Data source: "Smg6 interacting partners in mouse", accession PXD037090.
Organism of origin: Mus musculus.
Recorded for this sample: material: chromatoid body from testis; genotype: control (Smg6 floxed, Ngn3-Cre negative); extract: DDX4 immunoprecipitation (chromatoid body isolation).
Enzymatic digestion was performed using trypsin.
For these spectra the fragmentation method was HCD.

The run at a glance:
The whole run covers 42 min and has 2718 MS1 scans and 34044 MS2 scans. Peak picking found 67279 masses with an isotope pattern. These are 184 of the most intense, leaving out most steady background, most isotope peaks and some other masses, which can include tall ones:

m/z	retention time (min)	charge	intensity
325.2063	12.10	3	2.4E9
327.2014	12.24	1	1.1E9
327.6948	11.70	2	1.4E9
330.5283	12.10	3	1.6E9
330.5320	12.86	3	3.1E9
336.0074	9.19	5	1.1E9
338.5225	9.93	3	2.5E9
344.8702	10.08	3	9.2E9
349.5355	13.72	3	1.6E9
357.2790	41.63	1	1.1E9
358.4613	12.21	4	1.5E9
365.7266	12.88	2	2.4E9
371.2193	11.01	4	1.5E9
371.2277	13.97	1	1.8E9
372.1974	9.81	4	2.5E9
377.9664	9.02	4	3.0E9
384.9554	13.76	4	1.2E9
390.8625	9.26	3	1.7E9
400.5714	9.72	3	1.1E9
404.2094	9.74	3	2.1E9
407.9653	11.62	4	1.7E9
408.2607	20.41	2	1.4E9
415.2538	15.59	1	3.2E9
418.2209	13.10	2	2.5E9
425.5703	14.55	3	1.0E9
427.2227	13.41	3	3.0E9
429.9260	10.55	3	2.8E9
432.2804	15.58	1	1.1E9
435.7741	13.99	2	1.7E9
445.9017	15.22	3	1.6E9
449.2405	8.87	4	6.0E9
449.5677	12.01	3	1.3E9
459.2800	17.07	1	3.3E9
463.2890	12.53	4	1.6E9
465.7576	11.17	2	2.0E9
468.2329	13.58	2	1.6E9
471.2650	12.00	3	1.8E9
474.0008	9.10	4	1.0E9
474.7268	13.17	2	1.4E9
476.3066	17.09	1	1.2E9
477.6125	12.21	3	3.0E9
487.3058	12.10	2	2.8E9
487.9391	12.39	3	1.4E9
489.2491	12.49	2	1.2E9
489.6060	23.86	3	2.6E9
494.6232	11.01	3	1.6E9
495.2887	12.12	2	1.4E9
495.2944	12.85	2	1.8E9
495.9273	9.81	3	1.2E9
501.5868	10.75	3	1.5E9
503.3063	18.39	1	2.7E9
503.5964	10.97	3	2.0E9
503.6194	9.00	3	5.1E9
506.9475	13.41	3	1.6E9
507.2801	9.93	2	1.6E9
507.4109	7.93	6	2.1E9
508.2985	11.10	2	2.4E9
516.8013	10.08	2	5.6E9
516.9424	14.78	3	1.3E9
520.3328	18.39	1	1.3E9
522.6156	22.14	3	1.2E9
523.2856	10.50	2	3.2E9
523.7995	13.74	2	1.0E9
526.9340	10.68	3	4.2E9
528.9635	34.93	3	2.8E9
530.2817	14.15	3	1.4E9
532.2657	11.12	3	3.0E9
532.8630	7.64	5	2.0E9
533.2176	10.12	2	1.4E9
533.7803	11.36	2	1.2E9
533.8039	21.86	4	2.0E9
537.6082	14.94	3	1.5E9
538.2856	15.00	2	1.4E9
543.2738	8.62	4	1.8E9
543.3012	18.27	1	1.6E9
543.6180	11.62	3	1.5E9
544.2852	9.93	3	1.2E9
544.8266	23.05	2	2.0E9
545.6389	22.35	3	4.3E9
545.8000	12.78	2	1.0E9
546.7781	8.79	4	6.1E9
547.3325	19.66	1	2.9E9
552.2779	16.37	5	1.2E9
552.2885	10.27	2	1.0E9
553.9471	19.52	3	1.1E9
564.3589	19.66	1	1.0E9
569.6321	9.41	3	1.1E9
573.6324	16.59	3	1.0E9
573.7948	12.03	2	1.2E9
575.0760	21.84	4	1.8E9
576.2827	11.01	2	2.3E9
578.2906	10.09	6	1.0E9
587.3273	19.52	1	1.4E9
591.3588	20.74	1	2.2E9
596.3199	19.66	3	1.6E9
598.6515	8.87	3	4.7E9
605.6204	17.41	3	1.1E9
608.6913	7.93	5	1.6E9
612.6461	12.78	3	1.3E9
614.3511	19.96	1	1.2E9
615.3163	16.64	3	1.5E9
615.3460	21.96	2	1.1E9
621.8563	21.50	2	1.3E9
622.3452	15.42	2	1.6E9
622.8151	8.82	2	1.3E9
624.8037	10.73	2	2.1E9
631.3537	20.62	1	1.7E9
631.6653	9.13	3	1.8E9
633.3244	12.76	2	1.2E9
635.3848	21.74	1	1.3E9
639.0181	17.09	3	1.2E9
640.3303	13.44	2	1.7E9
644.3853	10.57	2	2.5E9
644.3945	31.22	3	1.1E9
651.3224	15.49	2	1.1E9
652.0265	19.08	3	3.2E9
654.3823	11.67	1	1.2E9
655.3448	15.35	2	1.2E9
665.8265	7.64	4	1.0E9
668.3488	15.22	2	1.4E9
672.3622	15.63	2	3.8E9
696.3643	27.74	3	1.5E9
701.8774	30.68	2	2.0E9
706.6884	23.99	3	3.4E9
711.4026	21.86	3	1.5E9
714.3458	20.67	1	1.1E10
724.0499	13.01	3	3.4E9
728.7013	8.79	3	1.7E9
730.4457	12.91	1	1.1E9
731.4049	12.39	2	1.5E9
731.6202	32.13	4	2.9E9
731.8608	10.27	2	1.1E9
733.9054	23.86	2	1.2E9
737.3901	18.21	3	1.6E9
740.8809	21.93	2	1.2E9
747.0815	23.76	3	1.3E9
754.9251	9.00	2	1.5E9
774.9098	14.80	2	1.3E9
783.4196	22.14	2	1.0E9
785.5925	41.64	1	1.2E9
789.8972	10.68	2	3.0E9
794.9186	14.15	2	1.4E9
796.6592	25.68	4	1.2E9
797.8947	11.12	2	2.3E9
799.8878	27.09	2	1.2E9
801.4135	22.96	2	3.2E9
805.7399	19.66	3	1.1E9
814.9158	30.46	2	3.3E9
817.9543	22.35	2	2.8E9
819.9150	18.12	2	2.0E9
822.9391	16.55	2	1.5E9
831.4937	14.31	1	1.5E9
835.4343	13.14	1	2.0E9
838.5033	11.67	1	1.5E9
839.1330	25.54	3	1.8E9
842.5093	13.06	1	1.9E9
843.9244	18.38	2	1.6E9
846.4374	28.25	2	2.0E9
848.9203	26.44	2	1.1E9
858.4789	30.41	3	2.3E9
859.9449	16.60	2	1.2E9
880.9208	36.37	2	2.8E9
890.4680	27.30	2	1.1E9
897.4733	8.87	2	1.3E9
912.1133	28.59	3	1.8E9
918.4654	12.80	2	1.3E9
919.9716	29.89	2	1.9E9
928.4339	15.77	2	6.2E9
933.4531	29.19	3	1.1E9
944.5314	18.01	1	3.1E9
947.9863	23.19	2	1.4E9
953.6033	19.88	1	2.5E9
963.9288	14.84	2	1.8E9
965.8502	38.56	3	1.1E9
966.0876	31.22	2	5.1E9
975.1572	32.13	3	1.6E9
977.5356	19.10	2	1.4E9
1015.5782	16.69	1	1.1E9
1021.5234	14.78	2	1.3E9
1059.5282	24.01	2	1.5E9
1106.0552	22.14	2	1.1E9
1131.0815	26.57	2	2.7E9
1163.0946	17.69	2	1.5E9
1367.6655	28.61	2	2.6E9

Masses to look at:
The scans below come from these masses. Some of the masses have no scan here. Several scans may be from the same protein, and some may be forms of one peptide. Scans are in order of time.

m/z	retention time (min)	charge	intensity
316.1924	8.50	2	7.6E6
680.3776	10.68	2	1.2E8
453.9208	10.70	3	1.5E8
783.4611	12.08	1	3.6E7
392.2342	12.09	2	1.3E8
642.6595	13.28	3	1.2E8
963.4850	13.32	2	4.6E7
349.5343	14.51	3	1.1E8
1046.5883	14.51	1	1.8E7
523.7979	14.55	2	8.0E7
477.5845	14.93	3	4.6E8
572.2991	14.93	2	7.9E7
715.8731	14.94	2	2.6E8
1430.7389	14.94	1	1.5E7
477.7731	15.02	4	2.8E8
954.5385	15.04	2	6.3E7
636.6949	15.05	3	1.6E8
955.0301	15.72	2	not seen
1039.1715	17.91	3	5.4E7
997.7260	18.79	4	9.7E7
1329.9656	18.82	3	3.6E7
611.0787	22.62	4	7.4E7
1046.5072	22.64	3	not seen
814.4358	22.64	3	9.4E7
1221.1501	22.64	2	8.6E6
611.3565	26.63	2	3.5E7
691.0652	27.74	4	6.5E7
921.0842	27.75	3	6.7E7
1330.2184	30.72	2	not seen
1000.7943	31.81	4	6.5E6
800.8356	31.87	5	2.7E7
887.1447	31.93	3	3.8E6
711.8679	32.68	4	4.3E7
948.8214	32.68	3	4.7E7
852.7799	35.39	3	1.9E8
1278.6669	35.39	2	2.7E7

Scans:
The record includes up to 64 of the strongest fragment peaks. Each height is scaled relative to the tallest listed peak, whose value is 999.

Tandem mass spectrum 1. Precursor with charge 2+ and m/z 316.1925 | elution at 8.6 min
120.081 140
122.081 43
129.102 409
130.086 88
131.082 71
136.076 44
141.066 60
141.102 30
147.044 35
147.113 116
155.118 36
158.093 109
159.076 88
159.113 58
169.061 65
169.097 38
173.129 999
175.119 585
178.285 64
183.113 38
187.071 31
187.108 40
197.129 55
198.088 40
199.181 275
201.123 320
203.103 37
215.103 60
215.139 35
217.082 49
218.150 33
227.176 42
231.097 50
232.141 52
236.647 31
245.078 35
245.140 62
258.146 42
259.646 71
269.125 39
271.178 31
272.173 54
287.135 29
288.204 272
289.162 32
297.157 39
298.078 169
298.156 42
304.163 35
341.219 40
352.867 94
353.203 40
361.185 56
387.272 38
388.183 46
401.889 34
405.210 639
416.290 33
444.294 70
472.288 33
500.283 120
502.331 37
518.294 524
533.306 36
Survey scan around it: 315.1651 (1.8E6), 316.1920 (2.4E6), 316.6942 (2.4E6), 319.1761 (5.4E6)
Rank 1: GSALGVK
Confidence in the match: probable
Fragment matches: y1+ (147.113), y4+ (416.290), y1-H2O+ (129.102), y1-NH3+ (130.086), b3-H2O+ (198.088)

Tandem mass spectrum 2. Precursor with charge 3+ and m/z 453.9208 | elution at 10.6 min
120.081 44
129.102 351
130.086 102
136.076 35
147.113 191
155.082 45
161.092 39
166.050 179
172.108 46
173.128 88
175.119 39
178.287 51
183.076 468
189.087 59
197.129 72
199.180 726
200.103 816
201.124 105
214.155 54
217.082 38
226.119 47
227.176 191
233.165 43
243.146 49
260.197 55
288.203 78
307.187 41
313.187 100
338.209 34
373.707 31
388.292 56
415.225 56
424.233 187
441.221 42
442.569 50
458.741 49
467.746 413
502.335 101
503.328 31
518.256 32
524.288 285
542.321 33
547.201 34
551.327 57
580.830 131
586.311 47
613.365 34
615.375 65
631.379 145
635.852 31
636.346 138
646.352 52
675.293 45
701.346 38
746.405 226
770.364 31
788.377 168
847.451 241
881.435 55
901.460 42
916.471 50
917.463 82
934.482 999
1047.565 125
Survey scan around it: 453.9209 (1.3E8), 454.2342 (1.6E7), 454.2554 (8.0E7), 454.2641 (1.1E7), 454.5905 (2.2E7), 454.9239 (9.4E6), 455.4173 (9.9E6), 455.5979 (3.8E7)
Rank 1: AQIISTDENKIK
Confidence in the match: confident
Fragment matches: y1+ (147.113), y2+ (260.197), y3+ (388.292), y4+ (502.335), y5+ (631.379), y6+ (746.405), y6++ (373.707), y7+ (847.451), y7++ (424.233), y8+ (934.482), y8++ (467.746), y9+ (1047.565), y9++ (524.288), y10++ (580.830), b2+ (200.103), b3+ (313.187), y1-H2O+ (129.102), y1-NH3+ (130.086), y5-H2O+ (613.365), y5-H2O++ (307.187), y7-H2O++ (415.225), y8-H2O+ (916.471), y8-NH3+ (917.463), y8-H2O++ (458.741), y11-H2O++ (635.852), y11-NH3++ (636.346), b2-NH3+ (183.076), a2+ (172.108), internal ST-CO (161.092), internal IS-CO (173.128), internal ST (189.087), internal II-CO (199.180), internal IS (201.124), internal TD (217.082), internal II (227.176), internal NK (243.146)

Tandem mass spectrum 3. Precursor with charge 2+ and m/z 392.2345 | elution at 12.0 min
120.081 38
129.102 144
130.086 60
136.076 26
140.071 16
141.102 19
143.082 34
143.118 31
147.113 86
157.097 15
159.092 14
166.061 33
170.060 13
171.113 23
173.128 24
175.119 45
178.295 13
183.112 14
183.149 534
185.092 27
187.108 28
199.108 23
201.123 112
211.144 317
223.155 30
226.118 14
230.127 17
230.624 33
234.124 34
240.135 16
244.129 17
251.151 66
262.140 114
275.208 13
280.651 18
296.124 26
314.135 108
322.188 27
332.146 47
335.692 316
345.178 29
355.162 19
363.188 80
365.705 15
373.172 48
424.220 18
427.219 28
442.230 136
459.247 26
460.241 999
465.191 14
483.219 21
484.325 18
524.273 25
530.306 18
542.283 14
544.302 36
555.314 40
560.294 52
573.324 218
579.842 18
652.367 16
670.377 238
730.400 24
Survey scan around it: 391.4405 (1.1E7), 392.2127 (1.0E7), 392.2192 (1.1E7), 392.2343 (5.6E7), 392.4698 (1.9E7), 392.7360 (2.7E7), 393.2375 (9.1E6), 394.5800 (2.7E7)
Rank 1: LPLPTDK
Confidence in the match: confident
Fragment matches: y1+ (147.113), y2+ (262.140), y3+ (363.188), y4+ (460.241), y4++ (230.624), y5+ (573.324), y6+ (670.377), y6++ (335.692), b2+ (211.144), y1-H2O+ (129.102), y1-NH3+ (130.086), y2-H2O+ (244.129), y3-H2O+ (345.178), y4-H2O+ (442.230), y5-H2O+ (555.314), y6-H2O+ (652.367), a2+ (183.149), internal PT-CO (171.113), internal PT (199.108), internal PTD-H2O (296.124), internal PTD (314.135), internal LPTD (427.219), internal PLPTD (524.273)

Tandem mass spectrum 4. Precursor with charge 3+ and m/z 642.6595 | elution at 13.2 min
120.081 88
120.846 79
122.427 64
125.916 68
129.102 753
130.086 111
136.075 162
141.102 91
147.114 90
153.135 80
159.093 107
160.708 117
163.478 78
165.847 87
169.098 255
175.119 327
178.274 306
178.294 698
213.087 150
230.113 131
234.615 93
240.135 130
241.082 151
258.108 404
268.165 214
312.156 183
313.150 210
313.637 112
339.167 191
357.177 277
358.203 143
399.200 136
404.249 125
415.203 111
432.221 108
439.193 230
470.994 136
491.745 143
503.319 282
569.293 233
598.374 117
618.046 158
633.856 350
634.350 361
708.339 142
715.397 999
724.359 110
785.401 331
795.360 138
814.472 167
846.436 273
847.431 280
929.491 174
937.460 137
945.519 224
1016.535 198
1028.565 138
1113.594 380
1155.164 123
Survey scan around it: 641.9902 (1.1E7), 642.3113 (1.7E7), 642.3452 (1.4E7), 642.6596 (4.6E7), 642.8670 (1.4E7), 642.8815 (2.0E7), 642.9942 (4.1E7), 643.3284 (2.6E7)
Rank 1: QEVPSQGSPAVMPDVKEK
Confidence in the match: confident
Fragment matches: y1+ (147.114), y3+ (404.249), y4+ (503.319), y6+ (715.397), y6++ (358.203), y7+ (846.436), y8+ (945.519), y9+ (1016.535), y10+ (1113.594), y15++ (785.401), b2+ (258.108), b3+ (357.177), y1-H2O+ (129.102), y1-NH3+ (130.086), b2-NH3+ (241.082), b3-H2O+ (339.167), b7-H2O+ (708.339), b8-H2O+ (795.360), a2+ (230.113), internal PAV (268.165), internal PDV (312.156), internal PSQ (313.150), internal PDVKE (569.293)

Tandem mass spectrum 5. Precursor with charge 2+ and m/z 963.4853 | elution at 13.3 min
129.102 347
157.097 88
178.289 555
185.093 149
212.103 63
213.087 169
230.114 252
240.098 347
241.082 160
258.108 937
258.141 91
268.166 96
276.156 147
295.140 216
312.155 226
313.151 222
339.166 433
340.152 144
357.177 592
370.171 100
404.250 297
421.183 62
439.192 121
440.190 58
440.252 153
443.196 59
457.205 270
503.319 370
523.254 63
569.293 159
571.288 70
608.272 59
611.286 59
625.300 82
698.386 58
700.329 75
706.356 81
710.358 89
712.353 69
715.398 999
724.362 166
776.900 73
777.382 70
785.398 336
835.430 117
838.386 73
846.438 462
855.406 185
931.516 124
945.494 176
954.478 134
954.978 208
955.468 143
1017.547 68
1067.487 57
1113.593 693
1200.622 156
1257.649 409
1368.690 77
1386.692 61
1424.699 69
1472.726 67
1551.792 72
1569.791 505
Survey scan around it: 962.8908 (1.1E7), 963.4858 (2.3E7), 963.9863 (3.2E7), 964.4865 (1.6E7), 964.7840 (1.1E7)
Same neutral mass as scan 4, at another charge and at about the same time. Shared peaks include that scan's b2+, b3+, y3+, y4+, y6+, y7+, y10+ and y15++.
Rank 1: QEVPSQGSPAVMPDVKEK
Confidence in the match: confident
Fragment matches: y2+ (276.156), y3+ (404.250), y4+ (503.319), y6+ (715.398), y7+ (846.438), y10+ (1113.593), y11+ (1200.622), y12+ (1257.649), y14+ (1472.726), y15+ (1569.791), y15++ (785.398), b2+ (258.108), b3+ (357.177), y1-H2O+ (129.102), y2-H2O+ (258.141), y13-NH3+ (1368.690), y15-H2O+ (1551.792), b2-H2O+ (240.098), b2-NH3+ (241.082), b3-H2O+ (339.166), b3-NH3+ (340.152), b5-H2O+ (523.254), a2+ (230.114), precursor-H2O++ (954.478), precursor-NH3++ (954.978), internal PS-CO (157.097), internal PS (185.093), internal PD (213.087), internal PAV (268.166), internal PSQ-H2O (295.140), internal PDV (312.155), internal PSQ (313.151), internal PSQG (370.171), internal PDVK (440.252), internal VMPD (443.196), internal PSQGS (457.205), internal PDVKE (569.293), internal PAVMPD (611.286)

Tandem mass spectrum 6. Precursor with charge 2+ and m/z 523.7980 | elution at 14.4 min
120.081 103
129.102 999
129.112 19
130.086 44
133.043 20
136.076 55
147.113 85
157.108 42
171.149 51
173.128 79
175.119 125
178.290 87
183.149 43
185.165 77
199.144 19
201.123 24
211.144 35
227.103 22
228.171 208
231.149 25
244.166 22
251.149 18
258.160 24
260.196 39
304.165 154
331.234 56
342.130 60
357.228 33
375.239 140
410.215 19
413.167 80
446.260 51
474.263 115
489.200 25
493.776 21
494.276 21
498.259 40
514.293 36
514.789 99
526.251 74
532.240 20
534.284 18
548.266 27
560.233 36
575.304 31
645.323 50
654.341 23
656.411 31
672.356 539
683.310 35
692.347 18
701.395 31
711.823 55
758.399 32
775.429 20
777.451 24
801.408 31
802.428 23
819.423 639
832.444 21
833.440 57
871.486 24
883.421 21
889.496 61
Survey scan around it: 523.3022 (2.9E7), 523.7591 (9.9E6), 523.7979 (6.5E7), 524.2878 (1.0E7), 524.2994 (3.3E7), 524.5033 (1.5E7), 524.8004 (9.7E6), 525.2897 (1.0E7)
Rank 1: VKFPEDALK
Confidence in the match: confident
Fragment matches: y1+ (147.113), y2+ (260.196), y3+ (331.234), y4+ (446.260), y5+ (575.304), y6+ (672.356), y7+ (819.423), y7++ (410.215), y8++ (474.263), b2+ (228.171), b3+ (375.239), y1-H2O+ (129.102), y1-NH3+ (130.086), y6-H2O+ (654.341), y7-H2O+ (801.408), b2-NH3+ (211.144), b3-H2O+ (357.228), precursor-H2O++ (514.789), internal PE (227.103), internal PED (342.130), internal PEDA (413.167), internal FPED (489.200), internal PEDAL (526.251), Imm-F (120.081)

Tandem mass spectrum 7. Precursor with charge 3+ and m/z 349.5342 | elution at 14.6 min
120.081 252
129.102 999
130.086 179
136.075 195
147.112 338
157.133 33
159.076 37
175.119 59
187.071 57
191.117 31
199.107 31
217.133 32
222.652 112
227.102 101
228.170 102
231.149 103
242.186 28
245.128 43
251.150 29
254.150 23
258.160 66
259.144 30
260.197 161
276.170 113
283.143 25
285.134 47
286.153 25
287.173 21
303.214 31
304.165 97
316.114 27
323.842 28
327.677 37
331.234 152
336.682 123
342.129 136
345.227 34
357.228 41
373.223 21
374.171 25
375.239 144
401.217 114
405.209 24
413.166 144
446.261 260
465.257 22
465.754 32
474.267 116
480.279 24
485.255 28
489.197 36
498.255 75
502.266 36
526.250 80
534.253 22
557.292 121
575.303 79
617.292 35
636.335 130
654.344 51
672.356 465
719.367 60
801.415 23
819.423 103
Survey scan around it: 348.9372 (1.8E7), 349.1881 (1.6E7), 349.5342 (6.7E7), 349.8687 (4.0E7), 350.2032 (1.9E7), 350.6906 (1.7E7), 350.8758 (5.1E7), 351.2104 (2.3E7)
Same neutral mass as scan 6, in a different charge state and at about the same time. Recurring here: that scan's y1+, y2+, y3+, y4+, y5+, y6+, y7+ and y8++.
Rank 1: VKFPEDALK
Confidence in the match: confident
Fragment matches: y1+ (147.112), y2+ (260.197), y3+ (331.234), y4+ (446.261), y5+ (575.303), y6+ (672.356), y6++ (336.682), y7+ (819.423), y8++ (474.267), b2+ (228.170), b3+ (375.239), y1-H2O+ (129.102), y1-NH3+ (130.086), y2-H2O+ (242.186), y5-H2O+ (557.292), y6-H2O+ (654.344), y6-H2O++ (327.677), y7-H2O+ (801.415), y8-H2O++ (465.257), y8-NH3++ (465.754), b3-H2O+ (357.228), internal DA-CO (159.076), internal DA (187.071), internal PE-CO (199.107), internal FP-CO (217.133), internal PE (227.102), internal FP (245.128), internal KF (276.170), internal EDA (316.114), internal PED (342.129), internal KFP (373.223), internal FPE (374.171), internal PEDA (413.166), internal FPED (489.197), internal KFPE (502.266), internal PEDAL (526.250), Imm-F (120.081)

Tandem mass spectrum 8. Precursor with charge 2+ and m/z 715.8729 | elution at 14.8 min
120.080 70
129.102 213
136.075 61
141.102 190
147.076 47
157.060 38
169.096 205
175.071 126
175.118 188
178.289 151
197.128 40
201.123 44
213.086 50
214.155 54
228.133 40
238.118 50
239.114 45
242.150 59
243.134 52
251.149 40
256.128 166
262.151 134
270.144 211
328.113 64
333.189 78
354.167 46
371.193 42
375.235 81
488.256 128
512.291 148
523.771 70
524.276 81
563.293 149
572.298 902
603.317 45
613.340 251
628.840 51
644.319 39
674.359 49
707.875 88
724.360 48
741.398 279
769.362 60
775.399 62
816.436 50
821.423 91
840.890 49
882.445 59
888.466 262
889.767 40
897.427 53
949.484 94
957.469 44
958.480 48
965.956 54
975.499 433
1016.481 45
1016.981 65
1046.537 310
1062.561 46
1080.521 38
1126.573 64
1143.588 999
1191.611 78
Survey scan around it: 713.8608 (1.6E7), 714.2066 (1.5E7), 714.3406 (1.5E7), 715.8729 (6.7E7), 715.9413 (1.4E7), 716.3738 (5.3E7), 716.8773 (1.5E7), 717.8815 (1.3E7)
Rank 1: SSLPASFQTHISR
Confidence in the match: confident
Fragment matches: y1+ (175.118), y2+ (262.151), y3+ (375.235), y4+ (512.291), y5+ (613.340), y6+ (741.398), y7+ (888.466), y8+ (975.499), y8++ (488.256), y9+ (1046.537), y9++ (523.771), y10+ (1143.588), y10++ (572.298), y11++ (628.840), b2+ (175.071), y8-NH3+ (958.480), y10-H2O++ (563.293), b2-H2O+ (157.060), b3-H2O+ (270.144), a2+ (147.076), internal PA-CO (141.102), internal PA (169.096), internal SL (201.123), internal PAS-H2O (238.118), internal TH (239.114), internal HI (251.149), internal PAS (256.128), Imm-F (120.080), y9++ isotope (524.276)

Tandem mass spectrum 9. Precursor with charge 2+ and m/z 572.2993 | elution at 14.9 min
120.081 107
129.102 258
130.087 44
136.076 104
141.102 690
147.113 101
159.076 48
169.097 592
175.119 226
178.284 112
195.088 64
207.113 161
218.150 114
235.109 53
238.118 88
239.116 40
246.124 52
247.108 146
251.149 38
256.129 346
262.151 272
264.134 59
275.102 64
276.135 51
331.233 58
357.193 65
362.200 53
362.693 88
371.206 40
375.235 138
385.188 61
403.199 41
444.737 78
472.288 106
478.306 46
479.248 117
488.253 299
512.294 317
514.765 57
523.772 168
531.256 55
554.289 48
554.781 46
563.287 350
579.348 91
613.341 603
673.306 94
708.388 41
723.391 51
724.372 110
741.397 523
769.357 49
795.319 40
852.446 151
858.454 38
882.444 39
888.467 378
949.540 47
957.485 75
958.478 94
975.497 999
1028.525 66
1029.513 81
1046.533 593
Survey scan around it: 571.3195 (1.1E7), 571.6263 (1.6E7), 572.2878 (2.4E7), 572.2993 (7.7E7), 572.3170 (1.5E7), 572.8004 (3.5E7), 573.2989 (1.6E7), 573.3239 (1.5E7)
Relative to scan 8, the neutral mass is about 287.15 Da lighter. The two peak together, so the shorter may have broken off the longer in the ion source. The peaks in common include scan 8's y4+, y5+, y6+, y7+, y8+, y8++, y9+ and y9++.
Rank 1: PASFQTHISR
Confidence in the match: confident
Fragment matches: y1+ (175.119), y2+ (262.151), y3+ (375.235), y4+ (512.294), y5+ (613.341), y6+ (741.397), y6++ (371.206), y7+ (888.467), y7++ (444.737), y8+ (975.497), y8++ (488.253), y9+ (1046.533), y9++ (523.772), b2+ (169.097), b3+ (256.129), b4+ (403.199), b5+ (531.256), b7+ (769.357), b7++ (385.188), b8+ (882.444), y6-H2O+ (723.391), y6-NH3+ (724.372), y6-H2O++ (362.200), y6-NH3++ (362.693), y8-H2O+ (957.485), y8-NH3+ (958.478), y8-H2O++ (479.248), y9-H2O+ (1028.525), y9-NH3+ (1029.513), y9-H2O++ (514.765), b3-H2O+ (238.118), a2+ (141.102), internal AS (159.076), internal SF-CO (207.113), internal SF (235.109), internal TH (239.116), internal HI (251.149), internal FQ (276.135), Imm-F (120.081)

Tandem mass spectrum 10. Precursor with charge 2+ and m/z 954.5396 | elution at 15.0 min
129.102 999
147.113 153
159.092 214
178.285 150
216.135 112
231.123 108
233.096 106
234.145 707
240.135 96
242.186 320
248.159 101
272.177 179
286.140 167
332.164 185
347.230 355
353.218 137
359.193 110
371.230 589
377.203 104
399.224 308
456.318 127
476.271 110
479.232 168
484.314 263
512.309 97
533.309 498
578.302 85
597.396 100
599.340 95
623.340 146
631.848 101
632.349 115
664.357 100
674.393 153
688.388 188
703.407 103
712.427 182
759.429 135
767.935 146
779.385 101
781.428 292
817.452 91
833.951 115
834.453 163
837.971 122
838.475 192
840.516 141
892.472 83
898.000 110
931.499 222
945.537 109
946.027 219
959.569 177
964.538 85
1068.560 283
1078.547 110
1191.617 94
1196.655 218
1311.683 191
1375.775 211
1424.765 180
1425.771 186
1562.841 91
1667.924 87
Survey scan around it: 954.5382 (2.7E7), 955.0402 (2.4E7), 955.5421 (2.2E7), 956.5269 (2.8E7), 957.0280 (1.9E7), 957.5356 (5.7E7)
Rank 1: IKEILDKHNNGIWISK
Confidence in the match: confident
Fragment matches: y1+ (147.113), y2+ (234.145), y3+ (347.230), y4+ (533.309), y7+ (817.452), y8+ (931.499), y9+ (1068.560), y10+ (1196.655), y11+ (1311.683), y12+ (1424.765), y14++ (833.951), y15++ (898.000), b2+ (242.186), b3+ (371.230), b4+ (484.314), b5+ (597.396), b6+ (712.427), b7+ (840.516), b11++ (631.848), b12+ (1375.775), b12++ (688.388), b13++ (781.428), b14++ (837.971), y1-H2O+ (129.102), y2-H2O+ (216.135), b3-H2O+ (353.218), b8-H2O+ (959.569), b11-NH3++ (623.340), a4+ (456.318), precursor-H2O++ (945.537), precursor-NH3++ (946.027), Imm-W (159.092), b11++ isotope (632.349), y14++ isotope (834.453), b14++ isotope (838.475), y12+ isotope (1425.771)

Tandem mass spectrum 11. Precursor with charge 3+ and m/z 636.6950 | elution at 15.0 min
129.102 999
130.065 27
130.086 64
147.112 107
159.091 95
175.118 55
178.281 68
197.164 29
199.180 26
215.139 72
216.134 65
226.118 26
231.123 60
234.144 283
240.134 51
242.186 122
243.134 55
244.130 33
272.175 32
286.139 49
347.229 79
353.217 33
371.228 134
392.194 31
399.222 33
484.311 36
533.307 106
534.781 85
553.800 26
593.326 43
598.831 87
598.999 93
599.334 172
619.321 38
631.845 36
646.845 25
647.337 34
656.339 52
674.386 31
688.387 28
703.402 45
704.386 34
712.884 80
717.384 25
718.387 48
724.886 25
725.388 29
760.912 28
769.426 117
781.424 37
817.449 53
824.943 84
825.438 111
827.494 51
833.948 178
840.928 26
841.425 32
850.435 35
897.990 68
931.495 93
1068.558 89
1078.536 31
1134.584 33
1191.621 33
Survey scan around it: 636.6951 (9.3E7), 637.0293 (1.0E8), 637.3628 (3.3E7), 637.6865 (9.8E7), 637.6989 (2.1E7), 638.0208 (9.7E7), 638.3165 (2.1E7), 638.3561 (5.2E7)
Same neutral mass as scan 10, at another charge and at about the same time. The peaks in common include that scan's y2+, y3+, y4+, y7+, y8+, y9+, y14++ and y15++.
Rank 1: IKEILDKHNNGIWISK
Confidence in the match: confident
Fragment matches: y1+ (147.112), y2+ (234.144), y3+ (347.229), y4+ (533.307), y7+ (817.449), y8+ (931.495), y9+ (1068.558), y9++ (534.781), y10++ (598.831), y11++ (656.339), y12++ (712.884), y13++ (769.426), y14++ (833.948), y15++ (897.990), y15+++ (598.999), b2+ (242.186), b3+ (371.228), b4+ (484.311), b11++ (631.845), b12++ (688.387), b13++ (781.424), y1-H2O+ (129.102), y1-NH3+ (130.086), y2-H2O+ (216.134), y11-H2O++ (647.337), y13-NH3++ (760.912), y14-H2O++ (824.943), y14-NH3++ (825.438), b3-H2O+ (353.217), internal EI-CO (215.139), internal EI (243.134), internal DK (244.130), Imm-W (159.091), y15+++ isotope (599.334)

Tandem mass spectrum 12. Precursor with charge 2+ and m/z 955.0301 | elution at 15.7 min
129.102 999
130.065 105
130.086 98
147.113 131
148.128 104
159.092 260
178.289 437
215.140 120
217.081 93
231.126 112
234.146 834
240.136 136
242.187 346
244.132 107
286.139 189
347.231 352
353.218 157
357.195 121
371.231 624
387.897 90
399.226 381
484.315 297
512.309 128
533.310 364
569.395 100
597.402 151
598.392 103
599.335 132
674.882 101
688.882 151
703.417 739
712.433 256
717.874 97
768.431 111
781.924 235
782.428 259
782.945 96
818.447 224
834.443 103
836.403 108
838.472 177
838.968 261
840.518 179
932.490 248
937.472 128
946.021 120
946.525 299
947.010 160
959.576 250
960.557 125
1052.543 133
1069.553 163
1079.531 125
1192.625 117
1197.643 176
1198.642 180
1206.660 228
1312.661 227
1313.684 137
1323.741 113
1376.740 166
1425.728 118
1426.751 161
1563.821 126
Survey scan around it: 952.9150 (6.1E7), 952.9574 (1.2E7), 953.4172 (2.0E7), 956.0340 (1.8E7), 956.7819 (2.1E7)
Compared with scan 10, the neutral mass is about 0.98 Da heavier. Recurring here: scan 10's b4+, b5+, b6+, b7+, y1+, y2+, y3+ and y4+. Moved by the same mass, divided by the ion's charge: scan 10's b12+ to 1376.740, b12++ to 688.882, b13++ to 781.924, b14++ to 838.472, y7+ to 818.447.
Rank 1: IKEILDKHNN[Deamidated]GIWISK
Confidence in the match: confident
Fragment matches: y1+ (147.113), y2+ (234.146), y3+ (347.231), y4+ (533.310), y6+ (703.417), y7+ (818.447), y8+ (932.490), y9+ (1069.553), y10+ (1197.643), y11+ (1312.661), y14++ (834.443), b2+ (242.187), b3+ (371.231), b4+ (484.315), b5+ (597.402), b6+ (712.433), b7+ (840.518), b10+ (1206.660), b12+ (1376.740), b12++ (688.882), b13++ (781.924), b14++ (838.472), y1-H2O+ (129.102), y1-NH3+ (130.086), b3-H2O+ (353.218), b8-H2O+ (959.576), b8-NH3+ (960.557), precursor-H2O++ (946.021), precursor-NH3++ (946.525), internal DK (244.132), internal N[Deamidated]GI (286.139), internal GIW (357.195), Imm-W (159.092), b13++ isotope (782.428), b14++ isotope (838.968), y10+ isotope (1198.642)

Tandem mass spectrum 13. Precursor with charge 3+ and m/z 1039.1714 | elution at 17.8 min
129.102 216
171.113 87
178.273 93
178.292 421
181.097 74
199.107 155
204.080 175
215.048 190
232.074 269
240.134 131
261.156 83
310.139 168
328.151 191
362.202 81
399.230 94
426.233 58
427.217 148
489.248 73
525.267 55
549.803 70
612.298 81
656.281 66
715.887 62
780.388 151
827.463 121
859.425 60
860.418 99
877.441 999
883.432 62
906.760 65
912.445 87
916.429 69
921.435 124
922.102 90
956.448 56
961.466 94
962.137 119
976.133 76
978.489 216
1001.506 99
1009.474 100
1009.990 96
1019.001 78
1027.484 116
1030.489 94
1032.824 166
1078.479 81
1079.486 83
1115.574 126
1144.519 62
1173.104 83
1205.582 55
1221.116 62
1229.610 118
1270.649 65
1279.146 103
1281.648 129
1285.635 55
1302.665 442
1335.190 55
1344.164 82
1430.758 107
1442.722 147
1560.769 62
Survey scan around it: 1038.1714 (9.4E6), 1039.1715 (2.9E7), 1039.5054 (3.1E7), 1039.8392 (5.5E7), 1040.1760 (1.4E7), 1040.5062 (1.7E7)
Rank 1: AC[Carbamidomethyl]PTEVNDNLNQTVEKPNITPPASYTNK
Confidence in the match: probable
Fragment matches: y2+ (261.156), y3+ (362.202), y4+ (525.267), y5+ (612.298), y7+ (780.388), y8+ (877.441), y9+ (978.489), y12+ (1302.665), y13+ (1430.758), y13++ (715.887), y18++ (1001.506), y22++ (1229.610), y23++ (1279.146), y26++ (1442.722), b2+ (232.074), y1-H2O+ (129.102), y8-H2O+ (859.425), y8-NH3+ (860.418), y9-NH3+ (961.466), y12-NH3+ (1285.635), a2+ (204.080), internal PT-CO (171.113), internal PT-H2O (181.097), internal PT (199.107), internal PTE-H2O (310.139), internal PTE (328.151), internal PNIT (426.233), internal PTEV (427.217)

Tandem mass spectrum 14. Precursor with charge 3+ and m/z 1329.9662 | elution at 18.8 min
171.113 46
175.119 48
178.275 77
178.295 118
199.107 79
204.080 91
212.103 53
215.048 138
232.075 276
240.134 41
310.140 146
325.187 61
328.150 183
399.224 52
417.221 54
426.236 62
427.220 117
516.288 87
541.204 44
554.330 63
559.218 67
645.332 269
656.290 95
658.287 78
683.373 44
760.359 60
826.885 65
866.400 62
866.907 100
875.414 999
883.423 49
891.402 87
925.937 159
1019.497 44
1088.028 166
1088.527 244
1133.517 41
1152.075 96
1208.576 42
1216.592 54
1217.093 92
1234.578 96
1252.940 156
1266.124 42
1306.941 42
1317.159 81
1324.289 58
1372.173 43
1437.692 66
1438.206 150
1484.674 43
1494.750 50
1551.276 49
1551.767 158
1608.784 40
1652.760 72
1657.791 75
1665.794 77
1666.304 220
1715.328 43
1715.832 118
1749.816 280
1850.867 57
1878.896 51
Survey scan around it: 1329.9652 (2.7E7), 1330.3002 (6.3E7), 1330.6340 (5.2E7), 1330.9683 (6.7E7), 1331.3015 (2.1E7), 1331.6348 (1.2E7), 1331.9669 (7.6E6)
Compared with scan 13, the neutral mass is about 872.38 Da heavier. The peaks in common include scan 13's b2+. Shifted by that mass: scan 13's y2+ to 1133.517 (y9+ here), y3+ to 1234.578 (y10+ here), y5+ to 1484.674 (y12+ here), y7+ to 1652.760 (y14+ here), y8+ to 1749.816 (y15+ here).
Rank 1: AC[Carbamidomethyl]PTEVNDNLNQTVEKPNITPPASYTNKMDEVQNR
Confidence in the match: confident
Fragment matches: y1+ (175.119), y3+ (417.221), y4+ (516.288), y5+ (645.332), y6+ (760.359), y7+ (891.402), y8+ (1019.497), y9+ (1133.517), y10+ (1234.578), y12+ (1484.674), y14+ (1652.760), y14++ (826.885), y15+ (1749.816), y15++ (875.414), y16+ (1850.867), y16++ (925.937), y19++ (1088.028), y20++ (1152.075), y21++ (1216.592), y22++ (1266.124), y25++ (1437.692), y27++ (1551.276), y28++ (1608.784), y29++ (1665.794), y30++ (1715.328), y33++ (1878.896), y33+++ (1252.940), b2+ (232.075), b5+ (559.218), b6+ (658.287), b22++ (1217.093), y15-H2O++ (866.400), y15-NH3++ (866.907), y24-NH3++ (1372.173), b5-H2O+ (541.204), b22-NH3++ (1208.576), a2+ (204.080), precursor-NH3+++ (1324.289), internal PT-CO (171.113), internal PT (199.107), internal PN (212.103), internal PTE-H2O (310.140), internal PNI (325.187), internal PTE (328.150), internal PNIT (426.236), internal PTEV (427.220), internal PTEVND (656.290), y19++ isotope (1088.527), y25++ isotope (1438.206), y27++ isotope (1551.767), y29++ isotope (1666.304), y30++ isotope (1715.832)

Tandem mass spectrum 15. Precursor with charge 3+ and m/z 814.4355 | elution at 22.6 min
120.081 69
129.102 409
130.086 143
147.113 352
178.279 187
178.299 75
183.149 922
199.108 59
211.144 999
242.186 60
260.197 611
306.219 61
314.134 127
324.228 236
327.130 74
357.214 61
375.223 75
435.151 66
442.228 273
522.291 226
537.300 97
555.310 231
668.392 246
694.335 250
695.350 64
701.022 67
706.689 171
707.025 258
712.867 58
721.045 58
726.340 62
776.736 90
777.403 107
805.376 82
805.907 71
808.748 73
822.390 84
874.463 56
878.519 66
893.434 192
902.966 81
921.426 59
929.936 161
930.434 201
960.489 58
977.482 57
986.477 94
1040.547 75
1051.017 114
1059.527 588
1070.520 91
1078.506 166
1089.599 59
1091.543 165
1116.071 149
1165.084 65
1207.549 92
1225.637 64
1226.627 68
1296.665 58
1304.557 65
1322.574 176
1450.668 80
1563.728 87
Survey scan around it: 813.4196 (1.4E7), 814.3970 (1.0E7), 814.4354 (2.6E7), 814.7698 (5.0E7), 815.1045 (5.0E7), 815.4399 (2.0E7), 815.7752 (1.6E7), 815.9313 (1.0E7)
Relative to scan 3, the neutral mass is about 1657.83 Da heavier. Recurring here: that scan's b2+ and y1+. Shifted by that mass, divided by the ion's charge: that scan's y4++ to 1059.527 (y19++ here).
Rank 1: LPLPTDKILKDEGQAQGDFDIK
Confidence in the match: confident
Fragment matches: y1+ (147.113), y2+ (260.197), y3+ (375.223), y4+ (522.291), y6+ (694.335), y7+ (822.390), y8+ (893.434), y10+ (1078.506), y11+ (1207.549), y12+ (1322.574), y13+ (1450.668), y14+ (1563.728), y16++ (902.966), y19++ (1059.527), y19+++ (706.689), y20++ (1116.071), y21+++ (776.736), b2+ (211.144), b3+ (324.228), b8+ (878.519), b16++ (874.463), b18++ (960.489), b20++ (1091.543), y1-H2O+ (129.102), y1-NH3+ (130.086), y2-H2O+ (242.186), y3-H2O+ (357.214), y7-NH3+ (805.376), y12-H2O+ (1304.557), y19-NH3++ (1051.017), b3-H2O+ (306.219), a2+ (183.149), precursor-NH3+++ (808.748), internal PT (199.108), internal PTD (314.134), internal PTDK (442.228), internal PTDKI (555.310), internal PTDKIL (668.392), Imm-F (120.081), y19+++ isotope (707.025)

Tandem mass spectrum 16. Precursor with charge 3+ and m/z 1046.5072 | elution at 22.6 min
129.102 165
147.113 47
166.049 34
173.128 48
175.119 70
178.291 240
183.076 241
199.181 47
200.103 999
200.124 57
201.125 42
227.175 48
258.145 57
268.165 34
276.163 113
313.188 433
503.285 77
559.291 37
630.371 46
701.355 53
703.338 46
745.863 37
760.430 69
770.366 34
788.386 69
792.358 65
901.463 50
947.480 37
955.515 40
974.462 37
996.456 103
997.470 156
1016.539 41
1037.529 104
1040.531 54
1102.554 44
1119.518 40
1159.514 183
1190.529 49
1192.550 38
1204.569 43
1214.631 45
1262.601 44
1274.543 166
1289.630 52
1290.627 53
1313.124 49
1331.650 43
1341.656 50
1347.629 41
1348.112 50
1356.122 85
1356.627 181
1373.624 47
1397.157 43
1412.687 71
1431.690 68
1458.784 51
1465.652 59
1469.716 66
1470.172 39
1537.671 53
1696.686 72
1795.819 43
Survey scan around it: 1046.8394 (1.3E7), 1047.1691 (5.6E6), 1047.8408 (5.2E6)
Rank 1: AQIISTDENKIKVC[Carbamidomethyl]YVDYGFC[Carbamidomethyl]ENIEK picked at isotope +1
Confidence in the match: probable
Fragment matches: y1+ (147.113), y4+ (503.285), y6+ (792.358), y8+ (996.456), y9+ (1159.514), y10+ (1274.543), y11+ (1373.624), y13+ (1696.686), y19++ (1204.569), y22++ (1356.122), y23++ (1412.687), b2+ (200.103), b3+ (313.188), y1-H2O+ (129.102), y2-H2O+ (258.145), y22-NH3++ (1347.629), b2-NH3+ (183.076), internal IS-CO (173.128), internal II-CO (199.181), internal IS (201.125), internal II (227.175), y22++ isotope (1356.627)

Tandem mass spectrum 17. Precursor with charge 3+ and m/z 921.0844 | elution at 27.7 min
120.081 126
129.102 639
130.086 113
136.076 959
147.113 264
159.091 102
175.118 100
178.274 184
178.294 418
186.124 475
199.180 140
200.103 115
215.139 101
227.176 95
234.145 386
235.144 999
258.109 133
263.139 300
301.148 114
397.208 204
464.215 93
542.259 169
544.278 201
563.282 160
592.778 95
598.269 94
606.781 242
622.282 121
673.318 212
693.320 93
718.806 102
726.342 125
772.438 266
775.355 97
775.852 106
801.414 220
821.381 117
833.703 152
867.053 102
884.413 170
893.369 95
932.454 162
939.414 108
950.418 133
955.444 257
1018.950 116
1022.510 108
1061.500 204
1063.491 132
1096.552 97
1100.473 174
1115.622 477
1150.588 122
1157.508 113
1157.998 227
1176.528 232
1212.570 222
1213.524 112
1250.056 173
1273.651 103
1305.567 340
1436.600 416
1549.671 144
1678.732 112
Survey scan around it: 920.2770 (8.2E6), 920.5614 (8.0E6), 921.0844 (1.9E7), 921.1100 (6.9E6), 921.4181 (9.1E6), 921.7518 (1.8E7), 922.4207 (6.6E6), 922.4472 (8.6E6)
Rank 1: YVGKDYSAAQELMEDEMKEFYSK
Confidence in the match: confident
Fragment matches: y1+ (147.113), y2+ (234.145), y3+ (397.208), y4+ (544.278), y5+ (673.318), y6+ (801.414), y7+ (932.454), y8+ (1061.500), y9+ (1176.528), y10+ (1305.567), y11+ (1436.600), y11++ (718.806), y12++ (775.355), y13+ (1678.732), y15++ (939.414), y19++ (1157.508), y21++ (1250.056), y21+++ (833.703), b2+ (263.139), b5+ (563.282), b6+ (726.342), b8+ (884.413), b9+ (955.444), b10++ (542.259), b11++ (606.781), y1-H2O+ (129.102), y1-NH3+ (130.086), b11-NH3++ (598.269), b19-H2O++ (1100.473), a2+ (235.144), internal GK (186.124), internal AQ (200.103), internal QE (258.109), internal GKD (301.148), internal GKDY (464.215), Imm-F (120.081), Imm-Y (136.076), y12++ isotope (775.852)

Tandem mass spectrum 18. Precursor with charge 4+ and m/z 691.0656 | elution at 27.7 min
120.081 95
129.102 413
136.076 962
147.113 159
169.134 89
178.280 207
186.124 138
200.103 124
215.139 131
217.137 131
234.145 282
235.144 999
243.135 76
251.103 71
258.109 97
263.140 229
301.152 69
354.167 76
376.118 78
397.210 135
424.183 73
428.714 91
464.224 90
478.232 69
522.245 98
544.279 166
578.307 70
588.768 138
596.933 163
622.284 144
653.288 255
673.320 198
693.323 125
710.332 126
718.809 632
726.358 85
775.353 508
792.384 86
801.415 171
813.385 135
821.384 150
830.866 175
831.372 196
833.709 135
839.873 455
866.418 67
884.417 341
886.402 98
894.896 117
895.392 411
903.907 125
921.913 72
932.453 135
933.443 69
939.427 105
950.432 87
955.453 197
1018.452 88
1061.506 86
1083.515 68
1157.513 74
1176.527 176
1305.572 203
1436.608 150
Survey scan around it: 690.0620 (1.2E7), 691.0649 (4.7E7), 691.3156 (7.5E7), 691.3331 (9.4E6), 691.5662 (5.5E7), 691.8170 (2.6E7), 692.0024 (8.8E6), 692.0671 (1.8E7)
Same neutral mass as scan 17, at another charge and at about the same time. Shared peaks include that scan's y9+, y10+, y11+, y11++, y12++, y15++, y19++ and y21+++.
Rank 1: YVGKDYSAAQELMEDEMKEFYSK
Confidence in the match: confident
Fragment matches: y1+ (147.113), y2+ (234.145), y3+ (397.210), y4+ (544.279), y5+ (673.320), y6+ (801.415), y7+ (932.453), y8+ (1061.506), y9+ (1176.527), y9++ (588.768), y10+ (1305.572), y10++ (653.288), y11+ (1436.608), y11++ (718.809), y12++ (775.353), y13++ (839.873), y14++ (903.907), y15++ (939.427), y17++ (1018.452), y19++ (1157.513), y21+++ (833.709), b2+ (263.140), b7+ (813.385), b8+ (884.417), b9+ (955.453), b9++ (478.232), b10+ (1083.515), y1-H2O+ (129.102), y8-H2O++ (522.245), y13-H2O++ (830.866), y14-H2O++ (894.896), y14-NH3++ (895.392), a2+ (235.144), internal GK (186.124), internal AQ (200.103), internal EL-CO (215.139), internal EL (243.135), internal YS (251.103), internal QE (258.109), internal GKD (301.152), internal MED (376.118), Imm-F (120.081), Imm-Y (136.076), y13-H2O++ isotope (831.372)

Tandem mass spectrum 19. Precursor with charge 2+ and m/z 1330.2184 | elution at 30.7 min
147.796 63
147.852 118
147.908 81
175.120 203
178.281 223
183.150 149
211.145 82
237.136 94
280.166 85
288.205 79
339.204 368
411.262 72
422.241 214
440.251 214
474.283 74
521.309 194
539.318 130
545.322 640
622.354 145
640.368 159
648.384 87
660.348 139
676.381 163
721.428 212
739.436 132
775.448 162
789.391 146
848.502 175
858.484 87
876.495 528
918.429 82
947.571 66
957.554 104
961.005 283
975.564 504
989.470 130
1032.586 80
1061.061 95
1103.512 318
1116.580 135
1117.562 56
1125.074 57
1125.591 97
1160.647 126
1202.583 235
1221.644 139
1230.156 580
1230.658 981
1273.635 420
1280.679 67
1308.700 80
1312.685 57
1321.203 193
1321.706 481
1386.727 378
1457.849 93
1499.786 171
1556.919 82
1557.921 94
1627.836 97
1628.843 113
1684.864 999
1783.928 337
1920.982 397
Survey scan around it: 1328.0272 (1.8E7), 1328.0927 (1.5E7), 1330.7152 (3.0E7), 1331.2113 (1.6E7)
Rank 1: VTPIQTVHVGQLLAVNAEEDAWLR
Confidence in the match: confident
Fragment matches: y1+ (175.120), y2+ (288.205), y3+ (474.283), y4+ (545.322), y5+ (660.348), y6+ (789.391), y7+ (918.429), y8+ (989.470), y9+ (1103.512), y10+ (1202.583), y13+ (1499.786), y14+ (1627.836), y15+ (1684.864), y16+ (1783.928), y17+ (1920.982), y17++ (961.005), y19++ (1061.061), y22++ (1230.156), y23++ (1280.679), b4+ (411.262), b5+ (539.318), b6+ (640.368), b7+ (739.436), b8+ (876.495), b9+ (975.564), b10+ (1032.586), b11+ (1160.647), b14+ (1457.849), b15+ (1556.919), y20-NH3++ (1116.580), y22-NH3++ (1221.644), b3-H2O+ (280.166), b5-H2O+ (521.309), b6-H2O+ (622.354), b7-H2O+ (721.428), b8-H2O+ (858.484), b9-H2O+ (957.554), a8+ (848.502), a9+ (947.571), precursor-H2O++ (1321.203), precursor-NH3++ (1321.706), internal PI-CO (183.150), internal PI (211.145), internal VH (237.136), internal PIQ (339.204), internal TPIQ (440.251), internal PIQTVH (676.381), y22++ isotope (1230.658), b15+ isotope (1557.921), y14+ isotope (1628.843)

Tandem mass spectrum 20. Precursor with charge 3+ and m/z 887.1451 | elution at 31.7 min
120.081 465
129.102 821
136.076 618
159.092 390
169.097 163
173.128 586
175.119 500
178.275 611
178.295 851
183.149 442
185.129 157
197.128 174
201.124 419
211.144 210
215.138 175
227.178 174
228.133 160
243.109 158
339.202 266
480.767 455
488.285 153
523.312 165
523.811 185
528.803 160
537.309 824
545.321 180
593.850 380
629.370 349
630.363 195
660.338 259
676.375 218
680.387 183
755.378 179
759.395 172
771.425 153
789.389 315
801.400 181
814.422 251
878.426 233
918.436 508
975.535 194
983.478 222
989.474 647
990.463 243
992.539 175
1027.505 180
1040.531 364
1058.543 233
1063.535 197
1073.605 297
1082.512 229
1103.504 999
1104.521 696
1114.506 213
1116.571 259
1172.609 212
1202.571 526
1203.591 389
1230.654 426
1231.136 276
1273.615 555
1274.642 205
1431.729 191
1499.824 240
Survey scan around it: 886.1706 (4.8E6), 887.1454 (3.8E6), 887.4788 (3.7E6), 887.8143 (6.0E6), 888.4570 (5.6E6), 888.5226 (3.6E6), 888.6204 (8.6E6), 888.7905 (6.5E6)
The same neutral mass as scan 19, in a different charge state. The peaks in common include that scan's y1+, y4+, y5+, y6+, y7+, y8+, y9+ and y10+.
Rank 1: VTPIQTVHVGQLLAVNAEEDAWLR
Confidence in the match: confident
Fragment matches: y1+ (175.119), y4+ (545.321), y5+ (660.338), y6+ (789.389), y7+ (918.436), y8+ (989.474), y9+ (1103.504), y10+ (1202.571), y11+ (1273.615), y14++ (814.422), b2+ (201.124), b9++ (488.285), y20-NH3++ (1116.571), y21-H2O++ (1172.609), a2+ (173.128), internal PIQ (339.202), internal PIQTVH (676.375), Imm-W (159.092)

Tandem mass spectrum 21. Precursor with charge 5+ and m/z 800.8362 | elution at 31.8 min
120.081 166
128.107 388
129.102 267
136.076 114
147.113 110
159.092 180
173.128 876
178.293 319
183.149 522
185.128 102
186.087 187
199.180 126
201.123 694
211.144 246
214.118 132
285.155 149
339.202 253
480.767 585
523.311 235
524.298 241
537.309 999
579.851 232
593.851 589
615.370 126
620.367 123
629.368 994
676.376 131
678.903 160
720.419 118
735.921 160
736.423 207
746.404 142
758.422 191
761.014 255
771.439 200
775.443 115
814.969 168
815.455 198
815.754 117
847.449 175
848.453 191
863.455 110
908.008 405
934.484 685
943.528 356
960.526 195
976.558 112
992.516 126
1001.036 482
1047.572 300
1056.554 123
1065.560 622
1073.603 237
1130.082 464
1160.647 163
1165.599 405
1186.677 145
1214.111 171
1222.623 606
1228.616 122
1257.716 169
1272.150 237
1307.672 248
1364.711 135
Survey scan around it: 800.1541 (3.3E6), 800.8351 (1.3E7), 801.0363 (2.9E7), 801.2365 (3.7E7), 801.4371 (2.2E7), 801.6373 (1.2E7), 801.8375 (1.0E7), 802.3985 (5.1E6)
Compared with scan 2, the neutral mass is about 2640.40 Da heavier. Shared peaks include that scan's y1+, y6+, y7+, y8+ and y9+.
Rank 1: VTPIQTVHVGQLLAVNAEEDAWLRAQIISTDENKIK
Confidence in the match: confident
Fragment matches: y1+ (147.113), y6+ (746.404), y7+ (847.449), y8+ (934.484), y9+ (1047.572), y13++ (758.422), y14++ (814.969), y15++ (908.008), y16++ (943.528), y17++ (1001.036), y18++ (1065.560), y19++ (1130.082), y20++ (1165.599), y21++ (1222.623), y22++ (1272.150), y23++ (1307.672), b2+ (201.123), b11+ (1160.647), y1-H2O+ (129.102), y18-H2O++ (1056.554), y21-NH3++ (1214.111), b14-H2O++ (720.419), a2+ (173.128), internal PI-CO (183.149), internal LA (185.128), internal GQ (186.087), internal PI (211.144), internal VN (214.118), internal VGQ (285.155), internal PIQ (339.202), internal PIQTVH (676.376), Imm-W (159.092), y7+ isotope (848.453)

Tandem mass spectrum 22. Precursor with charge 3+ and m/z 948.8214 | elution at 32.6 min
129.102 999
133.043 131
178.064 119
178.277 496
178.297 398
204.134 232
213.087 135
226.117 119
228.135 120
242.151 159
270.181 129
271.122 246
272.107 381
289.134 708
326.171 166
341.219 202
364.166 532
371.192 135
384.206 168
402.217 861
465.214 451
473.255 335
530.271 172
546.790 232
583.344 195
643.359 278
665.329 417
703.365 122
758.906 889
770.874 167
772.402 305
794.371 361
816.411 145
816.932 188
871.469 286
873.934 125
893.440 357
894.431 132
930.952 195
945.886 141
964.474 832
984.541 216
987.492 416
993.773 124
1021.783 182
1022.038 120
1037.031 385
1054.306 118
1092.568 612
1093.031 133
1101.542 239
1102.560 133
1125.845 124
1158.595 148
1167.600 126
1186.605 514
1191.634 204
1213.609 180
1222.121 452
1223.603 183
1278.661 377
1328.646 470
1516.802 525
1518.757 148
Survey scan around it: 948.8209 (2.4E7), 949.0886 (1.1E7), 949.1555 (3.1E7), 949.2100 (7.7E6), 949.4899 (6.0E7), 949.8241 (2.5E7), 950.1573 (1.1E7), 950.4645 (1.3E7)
Rank 1: C[Carbamidomethyl]KLAGLEVLNDDPDLVKAVESLTC[Carbamidomethyl]GK
Confidence in the match: confident
Fragment matches: y2+ (204.134), y3+ (364.166), y4+ (465.214), y6+ (665.329), y7+ (794.371), y8+ (893.440), y9+ (964.474), y10+ (1092.568), y10++ (546.790), y11+ (1191.634), y14+ (1516.802), y14++ (758.906), y15++ (816.411), y16++ (873.934), y17++ (930.952), y18++ (987.492), y19++ (1037.031), y20++ (1101.542), y22++ (1186.605), y23++ (1222.121), y24++ (1278.661), b2+ (289.134), b3+ (402.217), b4+ (473.255), b5+ (530.271), b6+ (643.359), b7+ (772.402), b8+ (871.469), b9+ (984.541), b11+ (1213.609), b12+ (1328.646), b14++ (770.874), y1-H2O+ (129.102), y20-NH3++ (1093.031), b2-H2O+ (271.122), b2-NH3+ (272.107), b3-H2O+ (384.206), a1+ (133.043), internal DP (213.087), internal LN (228.135), internal LAG (242.151), internal PDL (326.171), internal AGLE (371.192)

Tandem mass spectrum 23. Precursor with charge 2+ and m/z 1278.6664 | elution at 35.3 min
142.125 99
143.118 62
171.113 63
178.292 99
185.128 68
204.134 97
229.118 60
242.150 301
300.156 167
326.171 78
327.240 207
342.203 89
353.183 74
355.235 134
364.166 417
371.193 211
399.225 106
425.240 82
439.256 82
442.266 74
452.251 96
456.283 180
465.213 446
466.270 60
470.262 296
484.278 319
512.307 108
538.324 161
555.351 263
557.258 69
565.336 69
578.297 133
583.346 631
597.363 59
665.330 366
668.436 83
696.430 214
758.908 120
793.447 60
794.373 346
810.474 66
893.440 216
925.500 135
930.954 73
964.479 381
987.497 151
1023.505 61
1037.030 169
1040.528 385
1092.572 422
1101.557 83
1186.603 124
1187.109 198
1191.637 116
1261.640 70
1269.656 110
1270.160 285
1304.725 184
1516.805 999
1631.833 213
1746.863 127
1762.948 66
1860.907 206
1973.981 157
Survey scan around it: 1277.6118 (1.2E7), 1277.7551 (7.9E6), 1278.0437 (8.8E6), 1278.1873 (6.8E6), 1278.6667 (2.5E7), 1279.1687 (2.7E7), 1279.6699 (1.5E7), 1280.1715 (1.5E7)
Against scan 22, the neutral mass is about 288.12 Da lighter. Recurring here: that scan's y11+, y14+, y14++, y17++, y18++, y19++, y20++ and y22++. Moved by the same mass: scan 22's b4+ to 185.128 (b2+ here), b5+ to 242.150 (b3+ here), b6+ to 355.235 (b4+ here), b7+ to 484.278 (b5+ here), b8+ to 583.346 (b6+ here).
Rank 1: LAGLEVLNDDPDLVKAVESLTC[Carbamidomethyl]GK
Confidence in the match: confident
Fragment matches: y2+ (204.134), y3+ (364.166), y4+ (465.213), y5+ (578.297), y6+ (665.330), y7+ (794.373), y8+ (893.440), y9+ (964.479), y10+ (1092.572), y11+ (1191.637), y12+ (1304.725), y14+ (1516.805), y14++ (758.908), y15+ (1631.833), y16+ (1746.863), y17+ (1860.907), y17++ (930.954), y18+ (1973.981), y18++ (987.497), y19++ (1037.030), y20++ (1101.557), y22++ (1186.603), b2+ (185.128), b3+ (242.150), b4+ (355.235), b5+ (484.278), b6+ (583.346), b7+ (696.430), b8+ (810.474), b9+ (925.500), b10+ (1040.528), b17+ (1762.948), b5-H2O+ (466.270), b6-H2O+ (565.336), b8-NH3+ (793.447), b10-NH3+ (1023.505), a4+ (327.240), a5+ (456.283), a6+ (555.351), a7+ (668.436), precursor-H2O++ (1269.656), precursor-NH3++ (1270.160), internal GL-CO (143.118), internal GL (171.113), internal EV (229.118), internal GLE (300.156), internal PDL (326.171), internal LEV (342.203), internal AGLE (371.193), internal GLEV (399.225), internal PDLV (425.240), y22++ isotope (1187.109)

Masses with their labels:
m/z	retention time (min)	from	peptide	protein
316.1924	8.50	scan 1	GSALGVK	Tdrd7
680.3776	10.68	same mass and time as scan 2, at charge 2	AQIISTDENKIK	Tdrd7
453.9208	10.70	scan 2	AQIISTDENKIK	Tdrd7
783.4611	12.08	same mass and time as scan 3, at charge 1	LPLPTDK	Tdrd7
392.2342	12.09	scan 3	LPLPTDK	Tdrd7
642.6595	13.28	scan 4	QEVPSQGSPAVMPDVKEK	Tdrd7
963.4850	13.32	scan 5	QEVPSQGSPAVMPDVKEK	Tdrd7
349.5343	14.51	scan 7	VKFPEDALK	Tdrd7
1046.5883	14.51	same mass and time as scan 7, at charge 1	VKFPEDALK	Tdrd7
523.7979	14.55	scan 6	VKFPEDALK	Tdrd7
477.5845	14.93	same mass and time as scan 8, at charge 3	SSLPASFQTHISR	Tdrd7
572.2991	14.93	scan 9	PASFQTHISR	Tdrd7
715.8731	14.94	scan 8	SSLPASFQTHISR	Tdrd7
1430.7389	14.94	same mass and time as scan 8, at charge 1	SSLPASFQTHISR	Tdrd7
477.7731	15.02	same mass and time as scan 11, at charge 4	IKEILDKHNNGIWISK	Tdrd7
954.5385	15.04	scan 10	IKEILDKHNNGIWISK	Tdrd7
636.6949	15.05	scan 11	IKEILDKHNNGIWISK	Tdrd7
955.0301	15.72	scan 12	IKEILDKHNN[Deamidated]GIWISK	Tdrd7
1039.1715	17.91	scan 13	AC[Carbamidomethyl]PTEVNDNLNQTVEKPNITPPASYTNK	Tdrd7
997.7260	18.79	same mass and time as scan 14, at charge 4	AC[Carbamidomethyl]PTEVNDNLNQTVEKPNITPPASYTNKMDEVQNR	Tdrd7
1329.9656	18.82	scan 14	AC[Carbamidomethyl]PTEVNDNLNQTVEKPNITPPASYTNKMDEVQNR	Tdrd7
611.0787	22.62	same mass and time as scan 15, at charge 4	LPLPTDKILKDEGQAQGDFDIK	Tdrd7
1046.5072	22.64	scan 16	AQIISTDENKIKVC[Carbamidomethyl]YVDYGFC[Carbamidomethyl]ENIEK picked at isotope +1	Tdrd7
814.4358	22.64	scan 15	LPLPTDKILKDEGQAQGDFDIK	Tdrd7
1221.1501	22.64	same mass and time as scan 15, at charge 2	LPLPTDKILKDEGQAQGDFDIK	Tdrd7
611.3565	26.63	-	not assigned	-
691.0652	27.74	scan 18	YVGKDYSAAQELMEDEMKEFYSK	Tdrd7
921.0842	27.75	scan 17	YVGKDYSAAQELMEDEMKEFYSK	Tdrd7
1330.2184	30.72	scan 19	VTPIQTVHVGQLLAVNAEEDAWLR	Tdrd7
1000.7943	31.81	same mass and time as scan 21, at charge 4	VTPIQTVHVGQLLAVNAEEDAWLRAQIISTDENKIK	Tdrd7
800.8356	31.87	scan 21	VTPIQTVHVGQLLAVNAEEDAWLRAQIISTDENKIK	Tdrd7
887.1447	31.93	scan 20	VTPIQTVHVGQLLAVNAEEDAWLR	Tdrd7
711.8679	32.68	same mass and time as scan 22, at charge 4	C[Carbamidomethyl]KLAGLEVLNDDPDLVKAVESLTC[Carbamidomethyl]GK	Tdrd7
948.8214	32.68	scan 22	C[Carbamidomethyl]KLAGLEVLNDDPDLVKAVESLTC[Carbamidomethyl]GK	Tdrd7
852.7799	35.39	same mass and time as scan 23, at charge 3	LAGLEVLNDDPDLVKAVESLTC[Carbamidomethyl]GK	Tdrd7
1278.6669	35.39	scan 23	LAGLEVLNDDPDLVKAVESLTC[Carbamidomethyl]GK	Tdrd7

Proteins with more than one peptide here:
- Scans 1, 2, 3, 4, 5, 6, 7, 8, 9, 10, 11, 12, 13, 14, 15, 16, 17, 18, 19, 20, 21, 22 and 23: 17 peptides of Tudor domain-containing protein 7 (Tdrd7, Q8K1H1). These scans cover residues 147-153, 182-245, 315-332, 359-367, 394-415, 470-492, 496-545 and 565-590 of its 1086 residues.